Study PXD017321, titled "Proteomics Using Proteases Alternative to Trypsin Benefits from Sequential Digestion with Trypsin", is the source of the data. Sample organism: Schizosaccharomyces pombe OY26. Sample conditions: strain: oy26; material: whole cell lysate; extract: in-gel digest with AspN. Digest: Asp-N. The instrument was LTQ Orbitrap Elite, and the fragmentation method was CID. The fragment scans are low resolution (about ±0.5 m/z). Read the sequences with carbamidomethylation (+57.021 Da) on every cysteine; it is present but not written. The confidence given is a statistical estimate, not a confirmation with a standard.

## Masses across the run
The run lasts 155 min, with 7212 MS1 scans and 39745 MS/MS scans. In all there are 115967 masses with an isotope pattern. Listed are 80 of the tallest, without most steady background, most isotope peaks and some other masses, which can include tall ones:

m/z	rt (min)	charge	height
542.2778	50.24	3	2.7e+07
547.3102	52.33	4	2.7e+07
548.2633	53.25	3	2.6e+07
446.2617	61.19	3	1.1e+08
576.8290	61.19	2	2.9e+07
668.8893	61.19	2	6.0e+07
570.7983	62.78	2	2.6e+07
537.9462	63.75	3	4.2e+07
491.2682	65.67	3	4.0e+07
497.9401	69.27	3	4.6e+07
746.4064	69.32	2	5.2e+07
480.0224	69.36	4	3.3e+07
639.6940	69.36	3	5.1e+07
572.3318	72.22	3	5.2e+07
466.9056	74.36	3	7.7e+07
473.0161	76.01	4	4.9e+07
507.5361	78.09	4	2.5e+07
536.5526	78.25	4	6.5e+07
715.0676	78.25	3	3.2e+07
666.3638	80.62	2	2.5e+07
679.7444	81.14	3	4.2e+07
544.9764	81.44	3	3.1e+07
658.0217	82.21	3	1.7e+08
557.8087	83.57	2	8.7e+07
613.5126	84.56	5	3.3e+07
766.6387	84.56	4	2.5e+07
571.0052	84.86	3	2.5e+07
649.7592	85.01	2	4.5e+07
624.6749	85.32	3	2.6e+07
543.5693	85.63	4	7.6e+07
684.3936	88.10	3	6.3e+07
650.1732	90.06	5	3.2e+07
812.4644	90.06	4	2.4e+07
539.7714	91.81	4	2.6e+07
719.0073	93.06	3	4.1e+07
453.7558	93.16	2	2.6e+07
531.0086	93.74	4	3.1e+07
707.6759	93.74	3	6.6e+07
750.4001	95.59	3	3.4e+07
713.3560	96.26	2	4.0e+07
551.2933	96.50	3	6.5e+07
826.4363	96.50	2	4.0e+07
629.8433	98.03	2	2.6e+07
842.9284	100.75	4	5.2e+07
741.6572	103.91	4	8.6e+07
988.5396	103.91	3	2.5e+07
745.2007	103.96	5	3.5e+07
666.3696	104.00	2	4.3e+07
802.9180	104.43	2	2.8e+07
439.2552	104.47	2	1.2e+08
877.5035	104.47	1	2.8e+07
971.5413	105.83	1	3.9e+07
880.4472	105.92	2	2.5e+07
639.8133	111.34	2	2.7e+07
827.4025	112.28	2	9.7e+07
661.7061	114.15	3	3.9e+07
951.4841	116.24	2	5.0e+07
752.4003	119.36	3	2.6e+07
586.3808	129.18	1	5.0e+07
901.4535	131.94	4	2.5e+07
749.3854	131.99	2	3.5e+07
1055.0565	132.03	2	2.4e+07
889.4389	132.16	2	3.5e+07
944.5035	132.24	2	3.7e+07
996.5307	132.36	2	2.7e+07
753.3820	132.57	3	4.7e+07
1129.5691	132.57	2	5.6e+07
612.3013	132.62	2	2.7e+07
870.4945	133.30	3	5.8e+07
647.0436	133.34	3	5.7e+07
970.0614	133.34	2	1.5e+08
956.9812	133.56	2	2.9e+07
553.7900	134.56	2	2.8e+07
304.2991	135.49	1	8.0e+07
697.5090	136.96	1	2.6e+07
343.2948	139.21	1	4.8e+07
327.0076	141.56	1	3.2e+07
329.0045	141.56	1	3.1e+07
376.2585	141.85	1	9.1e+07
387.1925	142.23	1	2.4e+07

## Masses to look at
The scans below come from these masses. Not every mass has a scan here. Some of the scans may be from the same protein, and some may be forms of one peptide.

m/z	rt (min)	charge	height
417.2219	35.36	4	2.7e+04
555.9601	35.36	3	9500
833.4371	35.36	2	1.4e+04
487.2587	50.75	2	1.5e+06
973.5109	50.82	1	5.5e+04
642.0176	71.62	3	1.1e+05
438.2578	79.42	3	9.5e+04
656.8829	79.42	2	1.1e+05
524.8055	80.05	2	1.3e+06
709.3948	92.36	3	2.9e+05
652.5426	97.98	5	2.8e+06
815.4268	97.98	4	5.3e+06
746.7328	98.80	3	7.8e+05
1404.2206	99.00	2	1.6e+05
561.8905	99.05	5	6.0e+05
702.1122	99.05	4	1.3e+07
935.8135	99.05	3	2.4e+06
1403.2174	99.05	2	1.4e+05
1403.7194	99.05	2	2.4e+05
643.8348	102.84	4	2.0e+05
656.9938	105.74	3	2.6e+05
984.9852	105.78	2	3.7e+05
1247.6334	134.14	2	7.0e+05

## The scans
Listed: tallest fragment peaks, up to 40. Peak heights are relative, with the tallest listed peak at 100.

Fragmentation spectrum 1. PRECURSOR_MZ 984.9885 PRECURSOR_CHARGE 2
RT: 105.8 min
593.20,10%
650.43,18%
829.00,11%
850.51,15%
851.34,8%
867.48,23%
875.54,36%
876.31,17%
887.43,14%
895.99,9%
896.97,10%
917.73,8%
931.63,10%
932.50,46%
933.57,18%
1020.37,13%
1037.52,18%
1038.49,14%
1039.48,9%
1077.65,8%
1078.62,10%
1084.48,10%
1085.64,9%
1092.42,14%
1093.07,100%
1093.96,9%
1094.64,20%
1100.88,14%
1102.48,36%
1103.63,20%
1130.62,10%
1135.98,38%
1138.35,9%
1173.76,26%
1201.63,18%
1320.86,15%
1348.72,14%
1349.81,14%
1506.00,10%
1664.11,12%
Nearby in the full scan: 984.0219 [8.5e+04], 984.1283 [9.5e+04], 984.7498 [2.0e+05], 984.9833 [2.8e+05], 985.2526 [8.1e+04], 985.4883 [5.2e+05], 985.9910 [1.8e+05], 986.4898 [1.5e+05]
Match: MYNVIFVLGGPGAGKGTQC
Certainty: 90%
Alternative assignments: none
Matched peaks: y(5) at 593.20, y(6) at 650.43, y(17)-H2O++ at 829.00, b(7)-NH3 at 850.51, b(7)-NH3 isotope at 851.34, b(7) at 867.48, y(9) at 875.54, b(18)++ at 895.99, y(10) at 932.50, y(10) isotope at 933.57, b(9) at 1037.52, b(9) isotope at 1038.49, b(10)-NH3 at 1077.65, b(10) at 1094.64, y(12) at 1102.48, y(12) isotope at 1103.63, y(13) at 1201.63, y(14) at 1348.72, y(14) isotope at 1349.81

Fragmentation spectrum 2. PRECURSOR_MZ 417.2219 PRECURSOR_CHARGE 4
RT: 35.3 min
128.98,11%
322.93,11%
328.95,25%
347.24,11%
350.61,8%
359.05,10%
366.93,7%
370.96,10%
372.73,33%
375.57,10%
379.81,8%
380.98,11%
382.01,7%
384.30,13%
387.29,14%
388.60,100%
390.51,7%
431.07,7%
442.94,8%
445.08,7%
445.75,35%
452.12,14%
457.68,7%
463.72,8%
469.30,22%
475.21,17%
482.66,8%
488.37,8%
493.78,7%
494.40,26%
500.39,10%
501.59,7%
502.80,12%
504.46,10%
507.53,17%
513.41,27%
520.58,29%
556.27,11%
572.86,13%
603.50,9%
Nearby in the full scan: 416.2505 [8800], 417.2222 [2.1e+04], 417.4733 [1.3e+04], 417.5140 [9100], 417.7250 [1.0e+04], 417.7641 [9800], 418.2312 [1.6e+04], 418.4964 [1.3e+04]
Match: DAKQLAHENRLENK
Certainty: 99%
Alternative assignments: none
Matched peaks: y(9)+++ at 370.96, y(6)++ at 387.29, b(10)+++ at 388.60, y(7)++ at 452.12, b(9)++ at 504.46, b(13)+++ at 507.53, y(8)++ at 520.58, b(5) at 556.27

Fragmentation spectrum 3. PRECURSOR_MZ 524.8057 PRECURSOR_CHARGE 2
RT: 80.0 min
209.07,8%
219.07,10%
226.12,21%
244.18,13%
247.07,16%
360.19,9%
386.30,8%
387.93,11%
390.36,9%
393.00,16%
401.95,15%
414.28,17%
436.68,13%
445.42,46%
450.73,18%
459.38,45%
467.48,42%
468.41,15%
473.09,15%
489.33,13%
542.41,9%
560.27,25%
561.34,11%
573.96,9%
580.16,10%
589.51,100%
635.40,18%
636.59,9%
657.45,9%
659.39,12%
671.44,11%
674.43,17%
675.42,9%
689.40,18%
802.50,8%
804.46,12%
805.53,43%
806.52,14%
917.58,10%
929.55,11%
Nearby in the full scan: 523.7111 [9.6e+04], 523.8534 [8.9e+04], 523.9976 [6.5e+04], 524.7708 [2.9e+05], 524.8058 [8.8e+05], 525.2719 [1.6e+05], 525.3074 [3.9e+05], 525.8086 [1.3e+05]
Match: DKGIDKFLI
Certainty: 98%
Alternative assignments: none
Matched peaks: b(2)-H2O at 226.12, b(2) at 244.18, a(4) at 386.30, b(4) at 414.28, b(8)++ at 459.38, y(8)++ at 467.48, y(5) at 635.40, y(5) isotope at 636.59, b(6) at 657.45, b(7) at 804.46, y(7) at 805.53, y(7) isotope at 806.52, b(8) at 917.58

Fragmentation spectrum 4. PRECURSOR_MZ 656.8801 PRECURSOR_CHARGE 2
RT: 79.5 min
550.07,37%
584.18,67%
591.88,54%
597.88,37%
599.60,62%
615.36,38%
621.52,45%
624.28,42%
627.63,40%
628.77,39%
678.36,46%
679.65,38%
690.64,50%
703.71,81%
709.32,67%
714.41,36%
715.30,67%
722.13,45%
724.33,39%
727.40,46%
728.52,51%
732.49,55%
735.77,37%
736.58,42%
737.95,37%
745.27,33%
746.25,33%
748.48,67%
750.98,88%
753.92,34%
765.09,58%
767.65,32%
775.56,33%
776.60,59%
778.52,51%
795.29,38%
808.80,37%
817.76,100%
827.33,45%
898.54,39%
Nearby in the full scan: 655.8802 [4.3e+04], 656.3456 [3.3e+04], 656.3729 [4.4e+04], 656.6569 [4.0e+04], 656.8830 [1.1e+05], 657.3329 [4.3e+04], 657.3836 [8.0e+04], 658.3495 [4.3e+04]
Match: DVAEALVRAGALK
Certainty: 50%
Alternative assignments: none
Matched peaks: y(6) at 615.36, y(7) at 714.41, y(8) at 827.33, y(9) at 898.54

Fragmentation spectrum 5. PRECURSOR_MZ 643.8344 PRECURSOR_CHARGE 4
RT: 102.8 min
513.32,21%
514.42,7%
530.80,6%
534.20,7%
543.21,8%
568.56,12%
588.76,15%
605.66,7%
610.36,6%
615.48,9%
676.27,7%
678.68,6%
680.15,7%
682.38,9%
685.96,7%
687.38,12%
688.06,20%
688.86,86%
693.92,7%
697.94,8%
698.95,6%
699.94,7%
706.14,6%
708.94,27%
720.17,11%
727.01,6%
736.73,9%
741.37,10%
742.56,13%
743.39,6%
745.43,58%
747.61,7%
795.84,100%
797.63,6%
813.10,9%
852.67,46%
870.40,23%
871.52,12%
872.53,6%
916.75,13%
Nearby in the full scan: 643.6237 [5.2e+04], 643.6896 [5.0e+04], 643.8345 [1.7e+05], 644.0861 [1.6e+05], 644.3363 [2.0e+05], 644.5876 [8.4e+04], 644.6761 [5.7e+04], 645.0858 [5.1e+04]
Match: DGKIVPMEITISLLETKMKECH
Certainty: 90%
Alternative assignments: none
Matched peaks: b(5) at 513.32, b(5) isotope at 514.42, y(14)+++ at 568.56, b(6) at 610.36, y(17)+++ or y(5)-NH3 at 687.38, b(7) at 741.37, y(13)++ at 795.84, b(8) at 870.40, b(8) isotope at 871.52, y(15)++ at 916.75

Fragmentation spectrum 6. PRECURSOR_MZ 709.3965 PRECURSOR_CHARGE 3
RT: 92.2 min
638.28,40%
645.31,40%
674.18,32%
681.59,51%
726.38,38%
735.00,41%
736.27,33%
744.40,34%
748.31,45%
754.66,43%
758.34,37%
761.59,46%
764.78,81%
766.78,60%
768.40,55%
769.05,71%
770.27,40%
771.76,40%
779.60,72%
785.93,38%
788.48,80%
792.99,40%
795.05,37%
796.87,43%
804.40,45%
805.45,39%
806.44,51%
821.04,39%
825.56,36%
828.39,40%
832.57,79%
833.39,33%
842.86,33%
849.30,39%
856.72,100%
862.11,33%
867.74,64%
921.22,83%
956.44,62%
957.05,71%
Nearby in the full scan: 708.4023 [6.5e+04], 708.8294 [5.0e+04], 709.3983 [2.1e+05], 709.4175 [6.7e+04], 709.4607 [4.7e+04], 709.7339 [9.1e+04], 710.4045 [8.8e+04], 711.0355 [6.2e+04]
Match: DVAEALVRAGALKDSDIAALK
Certainty: 85%
Alternative assignments: none
Matched peaks: y(15)++ at 764.78, b(16)++ at 806.44, y(16)++ at 821.04, y(8) at 832.57, y(8) isotope at 833.39, y(17)++ at 856.72, y(18)++ at 921.22

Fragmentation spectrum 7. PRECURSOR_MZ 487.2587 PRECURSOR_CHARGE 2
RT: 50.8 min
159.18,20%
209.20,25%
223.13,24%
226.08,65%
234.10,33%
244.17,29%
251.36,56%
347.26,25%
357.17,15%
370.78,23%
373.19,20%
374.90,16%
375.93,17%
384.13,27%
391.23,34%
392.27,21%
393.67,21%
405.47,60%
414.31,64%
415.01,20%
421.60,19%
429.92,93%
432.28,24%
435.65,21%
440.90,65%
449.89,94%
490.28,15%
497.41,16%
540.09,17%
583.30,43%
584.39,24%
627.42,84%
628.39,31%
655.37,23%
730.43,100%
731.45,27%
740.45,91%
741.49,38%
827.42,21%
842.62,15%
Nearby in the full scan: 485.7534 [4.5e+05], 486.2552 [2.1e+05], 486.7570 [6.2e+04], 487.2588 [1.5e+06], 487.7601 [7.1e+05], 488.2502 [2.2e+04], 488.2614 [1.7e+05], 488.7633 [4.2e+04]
Match: DKFVHISAG
Certainty: 99%
Alternative assignments: none
Matched peaks: b(2)-H2O at 226.08, y(3) at 234.10, b(2) at 244.17, y(4) at 347.26, b(6)++ at 370.78, b(3)-H2O at 373.19, b(3) at 391.23, b(7)++ at 414.31, y(8)++ at 429.92, b(8)++ at 449.89, b(4) at 490.28, y(6) at 583.30, b(5) at 627.42, b(5) isotope at 628.39, y(7) at 730.43, y(7) isotope at 731.45, b(6) at 740.45, b(6) isotope at 741.49, b(7) at 827.42

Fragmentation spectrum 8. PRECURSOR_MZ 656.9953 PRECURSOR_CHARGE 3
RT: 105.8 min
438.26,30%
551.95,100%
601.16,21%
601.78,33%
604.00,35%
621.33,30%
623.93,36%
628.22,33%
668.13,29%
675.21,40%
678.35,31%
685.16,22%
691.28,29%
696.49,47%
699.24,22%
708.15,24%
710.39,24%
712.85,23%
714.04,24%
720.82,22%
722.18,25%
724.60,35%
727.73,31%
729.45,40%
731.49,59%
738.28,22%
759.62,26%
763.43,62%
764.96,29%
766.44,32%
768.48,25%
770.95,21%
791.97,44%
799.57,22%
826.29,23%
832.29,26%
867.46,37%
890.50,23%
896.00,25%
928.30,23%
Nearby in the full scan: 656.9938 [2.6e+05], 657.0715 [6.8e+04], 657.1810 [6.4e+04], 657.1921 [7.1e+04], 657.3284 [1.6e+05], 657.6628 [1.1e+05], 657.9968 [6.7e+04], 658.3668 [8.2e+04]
Match: MYNVIFVLGGPGAGKGTQC
Certainty: 90%
Alternative assignments: none
Matched peaks: y(9)++ at 438.26, y(12)++ at 551.95, y(13)++ at 601.78, b(5) at 621.33, y(14)++ at 675.21, y(15)++ at 731.49, b(6) at 768.48, b(17)++ at 832.29, b(7) at 867.46, b(18)++ at 896.00

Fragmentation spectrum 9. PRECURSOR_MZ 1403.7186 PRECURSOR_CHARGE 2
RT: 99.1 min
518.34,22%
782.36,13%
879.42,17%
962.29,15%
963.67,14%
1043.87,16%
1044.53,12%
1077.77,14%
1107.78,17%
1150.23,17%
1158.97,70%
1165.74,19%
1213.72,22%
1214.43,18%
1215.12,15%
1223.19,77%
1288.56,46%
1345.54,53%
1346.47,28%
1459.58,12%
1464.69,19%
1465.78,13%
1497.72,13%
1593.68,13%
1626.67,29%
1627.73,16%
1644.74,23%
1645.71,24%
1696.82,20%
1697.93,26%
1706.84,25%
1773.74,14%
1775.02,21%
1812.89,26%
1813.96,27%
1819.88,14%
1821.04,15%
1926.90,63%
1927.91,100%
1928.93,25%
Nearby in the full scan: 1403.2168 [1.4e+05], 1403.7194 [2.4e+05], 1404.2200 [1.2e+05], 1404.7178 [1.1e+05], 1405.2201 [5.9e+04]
Match: DDAKLKEWIIEREWNPEYKPFV isolated at M+1
Certainty: 99%
Alternative assignments: none
Matched peaks: y(6) or b(7)-H2O at 782.36, y(7) at 879.42, b(18)++ at 1158.97, y(20)++ at 1288.56, y(21)++ at 1345.54, y(11) at 1464.69, y(11) isotope at 1465.78, b(12) at 1497.72, y(12) at 1593.68, b(13) at 1626.67, b(13) isotope at 1627.73, y(13) at 1706.84, b(14) at 1812.89, b(14) isotope at 1813.96, y(14) at 1819.88, y(14) isotope at 1821.04, b(15) at 1926.90

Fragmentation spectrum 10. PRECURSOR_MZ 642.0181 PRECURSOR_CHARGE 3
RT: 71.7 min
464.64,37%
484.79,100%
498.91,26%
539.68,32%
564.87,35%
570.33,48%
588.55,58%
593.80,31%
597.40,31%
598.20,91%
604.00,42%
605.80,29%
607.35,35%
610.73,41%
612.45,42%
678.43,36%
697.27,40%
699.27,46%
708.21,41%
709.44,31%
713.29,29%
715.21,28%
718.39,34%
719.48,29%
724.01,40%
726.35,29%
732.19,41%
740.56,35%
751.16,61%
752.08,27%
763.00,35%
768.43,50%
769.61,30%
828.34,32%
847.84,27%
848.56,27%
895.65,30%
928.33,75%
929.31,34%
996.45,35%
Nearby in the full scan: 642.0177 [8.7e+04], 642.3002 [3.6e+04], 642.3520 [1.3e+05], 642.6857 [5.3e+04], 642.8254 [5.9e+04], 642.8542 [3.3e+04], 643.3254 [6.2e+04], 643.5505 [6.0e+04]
Match: DILRSKGILPEKEPDVD
Certainty: 85%
Alternative assignments: none
Matched peaks: y(8)++ at 464.64, b(9)++ at 498.91, b(6) at 713.29, b(13)++ at 740.56, y(15)++ at 848.56, y(8) at 928.33, y(8) isotope at 929.31

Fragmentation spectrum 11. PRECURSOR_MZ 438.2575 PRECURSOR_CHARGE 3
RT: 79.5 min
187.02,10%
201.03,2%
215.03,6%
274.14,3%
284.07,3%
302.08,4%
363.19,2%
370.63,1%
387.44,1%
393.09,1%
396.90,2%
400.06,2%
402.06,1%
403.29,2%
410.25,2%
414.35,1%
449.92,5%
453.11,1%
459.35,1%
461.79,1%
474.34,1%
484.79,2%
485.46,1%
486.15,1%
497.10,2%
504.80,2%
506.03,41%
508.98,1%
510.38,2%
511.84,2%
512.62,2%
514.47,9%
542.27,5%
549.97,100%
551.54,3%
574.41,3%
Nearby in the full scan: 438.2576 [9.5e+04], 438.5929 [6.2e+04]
Match: DVAEALVRAGALK
Certainty: 90%
Alternative assignments: none
Matched peaks: a(2) at 187.02, b(2) at 215.03, y(9)++ at 449.92, y(10)++ at 514.47, y(11)++ at 549.97

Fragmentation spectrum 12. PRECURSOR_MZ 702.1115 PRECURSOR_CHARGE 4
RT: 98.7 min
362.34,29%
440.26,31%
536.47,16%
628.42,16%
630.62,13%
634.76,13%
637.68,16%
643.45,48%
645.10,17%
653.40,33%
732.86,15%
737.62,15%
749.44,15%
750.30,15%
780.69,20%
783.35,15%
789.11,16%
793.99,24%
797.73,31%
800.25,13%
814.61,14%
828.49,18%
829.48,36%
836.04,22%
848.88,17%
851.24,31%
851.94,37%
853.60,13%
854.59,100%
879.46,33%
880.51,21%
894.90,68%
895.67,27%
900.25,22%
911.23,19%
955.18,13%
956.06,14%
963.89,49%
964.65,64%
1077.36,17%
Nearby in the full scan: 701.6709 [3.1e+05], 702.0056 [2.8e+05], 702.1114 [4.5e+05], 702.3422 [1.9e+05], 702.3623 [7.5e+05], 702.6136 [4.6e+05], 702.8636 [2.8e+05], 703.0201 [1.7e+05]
Match: DDAKLKEWIIEREWNPEYKPFV
Certainty: 90%
Alternative assignments: none
Matched peaks: y(3) at 362.34, y(7)++ at 440.26, b(15)+++ or a(6) at 643.45, y(5) at 653.40, y(11)++ at 732.86, b(12)++ at 749.44, b(7)-NH3 at 783.35, y(12)++ at 797.73, b(7) at 800.25, y(7) at 879.46, y(7) isotope at 880.51, b(15)-H2O++ at 955.18, b(15)++ at 963.89, b(17)++ at 1077.36

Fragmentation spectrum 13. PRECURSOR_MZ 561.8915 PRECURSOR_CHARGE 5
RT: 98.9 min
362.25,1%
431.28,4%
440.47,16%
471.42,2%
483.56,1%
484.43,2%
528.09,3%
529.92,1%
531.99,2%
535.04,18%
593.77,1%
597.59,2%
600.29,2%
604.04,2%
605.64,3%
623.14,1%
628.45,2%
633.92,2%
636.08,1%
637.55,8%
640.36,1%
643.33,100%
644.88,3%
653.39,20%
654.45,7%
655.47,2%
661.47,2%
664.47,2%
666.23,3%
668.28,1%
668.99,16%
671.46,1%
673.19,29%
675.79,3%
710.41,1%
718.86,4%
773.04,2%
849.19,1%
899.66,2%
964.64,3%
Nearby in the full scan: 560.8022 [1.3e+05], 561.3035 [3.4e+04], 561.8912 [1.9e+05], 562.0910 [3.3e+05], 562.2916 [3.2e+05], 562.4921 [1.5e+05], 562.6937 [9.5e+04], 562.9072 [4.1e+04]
Match: DDAKLKEWIIEREWNPEYKPFV
Certainty: 90%
Alternative assignments: none
Matched peaks: y(7)++ at 440.47, b(15)+++ at 643.33, y(5) at 653.39, y(5) isotope at 654.45

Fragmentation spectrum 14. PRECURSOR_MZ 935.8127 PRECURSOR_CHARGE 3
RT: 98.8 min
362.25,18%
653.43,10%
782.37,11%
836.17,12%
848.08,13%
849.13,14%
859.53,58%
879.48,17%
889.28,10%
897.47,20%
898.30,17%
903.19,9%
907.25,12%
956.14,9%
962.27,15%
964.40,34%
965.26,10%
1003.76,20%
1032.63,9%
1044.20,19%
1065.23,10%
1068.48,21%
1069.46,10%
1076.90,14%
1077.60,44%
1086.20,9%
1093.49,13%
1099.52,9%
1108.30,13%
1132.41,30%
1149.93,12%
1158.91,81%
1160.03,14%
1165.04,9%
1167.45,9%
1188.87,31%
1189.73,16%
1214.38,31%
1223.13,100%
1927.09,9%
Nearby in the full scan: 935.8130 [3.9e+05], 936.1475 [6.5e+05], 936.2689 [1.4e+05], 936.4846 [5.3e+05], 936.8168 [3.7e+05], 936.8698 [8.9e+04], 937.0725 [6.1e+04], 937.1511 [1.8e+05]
The same neutral mass as scan 12, at another charge and at about the same time. Shared peaks include that scan's b(17)++, y(3), y(5) and y(7).
Match: DDAKLKEWIIEREWNPEYKPFV
Certainty: 99%
Alternative assignments: none
Matched peaks: y(3) at 362.25, y(5) at 653.43, y(6) at 782.37, b(20)+++ at 848.08, y(20)+++ at 859.53, y(7) at 879.48, b(14)++ at 907.25, b(15)++ at 964.40, y(15)++ or b(16)-H2O++ at 1003.76, b(17)++ at 1076.90, b(9) at 1099.52, y(17)++ at 1132.41, b(18)-H2O++ or b(18)-NH3++ at 1149.93, b(18)++ at 1158.91, y(18)++ at 1188.87, b(15) at 1927.09

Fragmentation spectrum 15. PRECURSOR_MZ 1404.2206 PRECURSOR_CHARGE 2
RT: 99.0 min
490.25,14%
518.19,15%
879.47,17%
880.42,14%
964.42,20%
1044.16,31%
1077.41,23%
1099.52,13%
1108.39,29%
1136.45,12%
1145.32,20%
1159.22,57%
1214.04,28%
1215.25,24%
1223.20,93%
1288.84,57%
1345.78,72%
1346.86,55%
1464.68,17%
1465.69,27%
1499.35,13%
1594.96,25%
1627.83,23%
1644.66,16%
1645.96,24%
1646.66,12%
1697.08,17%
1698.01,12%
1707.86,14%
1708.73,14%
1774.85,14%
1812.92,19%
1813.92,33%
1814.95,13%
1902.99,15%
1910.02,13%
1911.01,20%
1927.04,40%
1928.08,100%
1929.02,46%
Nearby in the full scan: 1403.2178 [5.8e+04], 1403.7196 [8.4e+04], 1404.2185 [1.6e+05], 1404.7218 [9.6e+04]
Match: DDAKLKEWIIEREWN[Deamidated]PEYKPFV isolated at M+1
Certainty: 85%
Alternative assignments: DDAKLKEWIIEREWNPEYKPFV isolated at M+2 - 5%
The extra dalton could be deamidation or an isotope peak.
Matched peaks under the best match: y(4) at 490.25, y(7) at 879.47, b(15)++ at 964.42, b(9) at 1099.52, b(18)++ at 1159.22, b(19)++ at 1223.20, y(20)++ at 1288.84, y(11) at 1465.69, y(13) at 1707.86, y(13) isotope at 1708.73, b(14) at 1812.92, b(15)-H2O at 1910.02, b(15)-NH3 at 1911.01, b(15) at 1928.08, b(15) isotope at 1929.02

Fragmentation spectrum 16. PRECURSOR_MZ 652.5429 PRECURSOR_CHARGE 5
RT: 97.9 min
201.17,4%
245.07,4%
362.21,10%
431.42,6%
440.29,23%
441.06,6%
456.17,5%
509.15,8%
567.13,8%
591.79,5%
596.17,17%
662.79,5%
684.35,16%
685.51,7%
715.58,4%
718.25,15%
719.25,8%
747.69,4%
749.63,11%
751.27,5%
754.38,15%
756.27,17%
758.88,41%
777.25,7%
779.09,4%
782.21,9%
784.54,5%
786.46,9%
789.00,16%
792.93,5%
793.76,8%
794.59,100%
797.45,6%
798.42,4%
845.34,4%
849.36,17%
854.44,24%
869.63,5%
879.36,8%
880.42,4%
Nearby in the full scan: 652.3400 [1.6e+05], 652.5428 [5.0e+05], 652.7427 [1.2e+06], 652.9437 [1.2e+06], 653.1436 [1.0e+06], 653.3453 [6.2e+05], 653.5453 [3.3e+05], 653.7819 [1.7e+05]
Relative to scan 12, this peptide measures about 453.26 Da heavier. The peaks in common include scan 12's y(3), y(7), y(7)++ and y(12)++.
Match: DLPKDDAKLKEWIIEREWNPEYKPFV
Certainty: 90%
Alternative assignments: none
Matched peaks: a(2) at 201.17, y(3) at 362.21, y(7)++ at 440.29, b(6) at 684.35, b(6) isotope at 685.51, b(18)+++ at 756.27, y(6) at 782.21, y(12)++ at 797.45, y(7) at 879.36, y(7) isotope at 880.42

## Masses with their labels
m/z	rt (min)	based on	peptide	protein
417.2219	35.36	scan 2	DAKQLAHENRLENK	SPBC2A9.09
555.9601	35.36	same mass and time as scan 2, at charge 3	DAKQLAHENRLENK	SPBC2A9.09
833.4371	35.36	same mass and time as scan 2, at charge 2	DAKQLAHENRLENK	SPBC2A9.09
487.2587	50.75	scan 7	DKFVHISAG	SPCC1795.05c
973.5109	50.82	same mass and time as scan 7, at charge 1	DKFVHISAG	SPCC1795.05c
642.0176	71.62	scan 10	DILRSKGILPEKEPDVD	SPBC2A9.09
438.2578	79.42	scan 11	DVAEALVRAGALK	SPBC2A9.09
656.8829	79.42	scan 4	DVAEALVRAGALK (uncertain)	SPBC2A9.09, if the peptide is right
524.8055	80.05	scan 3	DKGIDKFLI	SPCC1795.05c
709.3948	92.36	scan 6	DVAEALVRAGALKDSDIAALK	SPBC2A9.09
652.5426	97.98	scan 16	DLPKDDAKLKEWIIEREWNPEYKPFV	mae2
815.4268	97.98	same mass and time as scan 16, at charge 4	DLPKDDAKLKEWIIEREWNPEYKPFV	mae2
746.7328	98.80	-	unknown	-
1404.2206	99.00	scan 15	DDAKLKEWIIEREWN[Deamidated]PEYKPFV isolated at M+1	mae2
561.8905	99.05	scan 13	DDAKLKEWIIEREWNPEYKPFV	mae2
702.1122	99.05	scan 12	DDAKLKEWIIEREWNPEYKPFV	mae2
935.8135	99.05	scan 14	DDAKLKEWIIEREWNPEYKPFV	mae2
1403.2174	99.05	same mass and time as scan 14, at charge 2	DDAKLKEWIIEREWNPEYKPFV	mae2
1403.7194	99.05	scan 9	DDAKLKEWIIEREWNPEYKPFV isolated at M+1	mae2
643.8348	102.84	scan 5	DGKIVPMEITISLLETKMKECH	SPCC1795.05c
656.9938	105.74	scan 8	MYNVIFVLGGPGAGKGTQC	SPCC1795.05c
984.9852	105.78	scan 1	MYNVIFVLGGPGAGKGTQC	SPCC1795.05c
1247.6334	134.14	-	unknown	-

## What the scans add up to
- Scans 1, 3, 5, 7 and 8: 4 peptides of Uridylate kinase (SPCC1795.05c, O59771). These scans cover residues 1-19, 27-35 and 59-89 of its 191 residues.
- Scans 2, 6, 10 and 11: 4 peptides of Phosducin-like protein C2A9.09 (SPBC2A9.09, Q9Y7L1). These scans cover residues 11-27, 36-49 and 188-208 of its 233 residues. Scan 4 may belong here too.
- Scans 9, 12, 13, 14, 15 and 16: 2 peptides of NAD-dependent malic enzyme (mae2, P40375). These scans cover residues 540-565 of its 565 residues.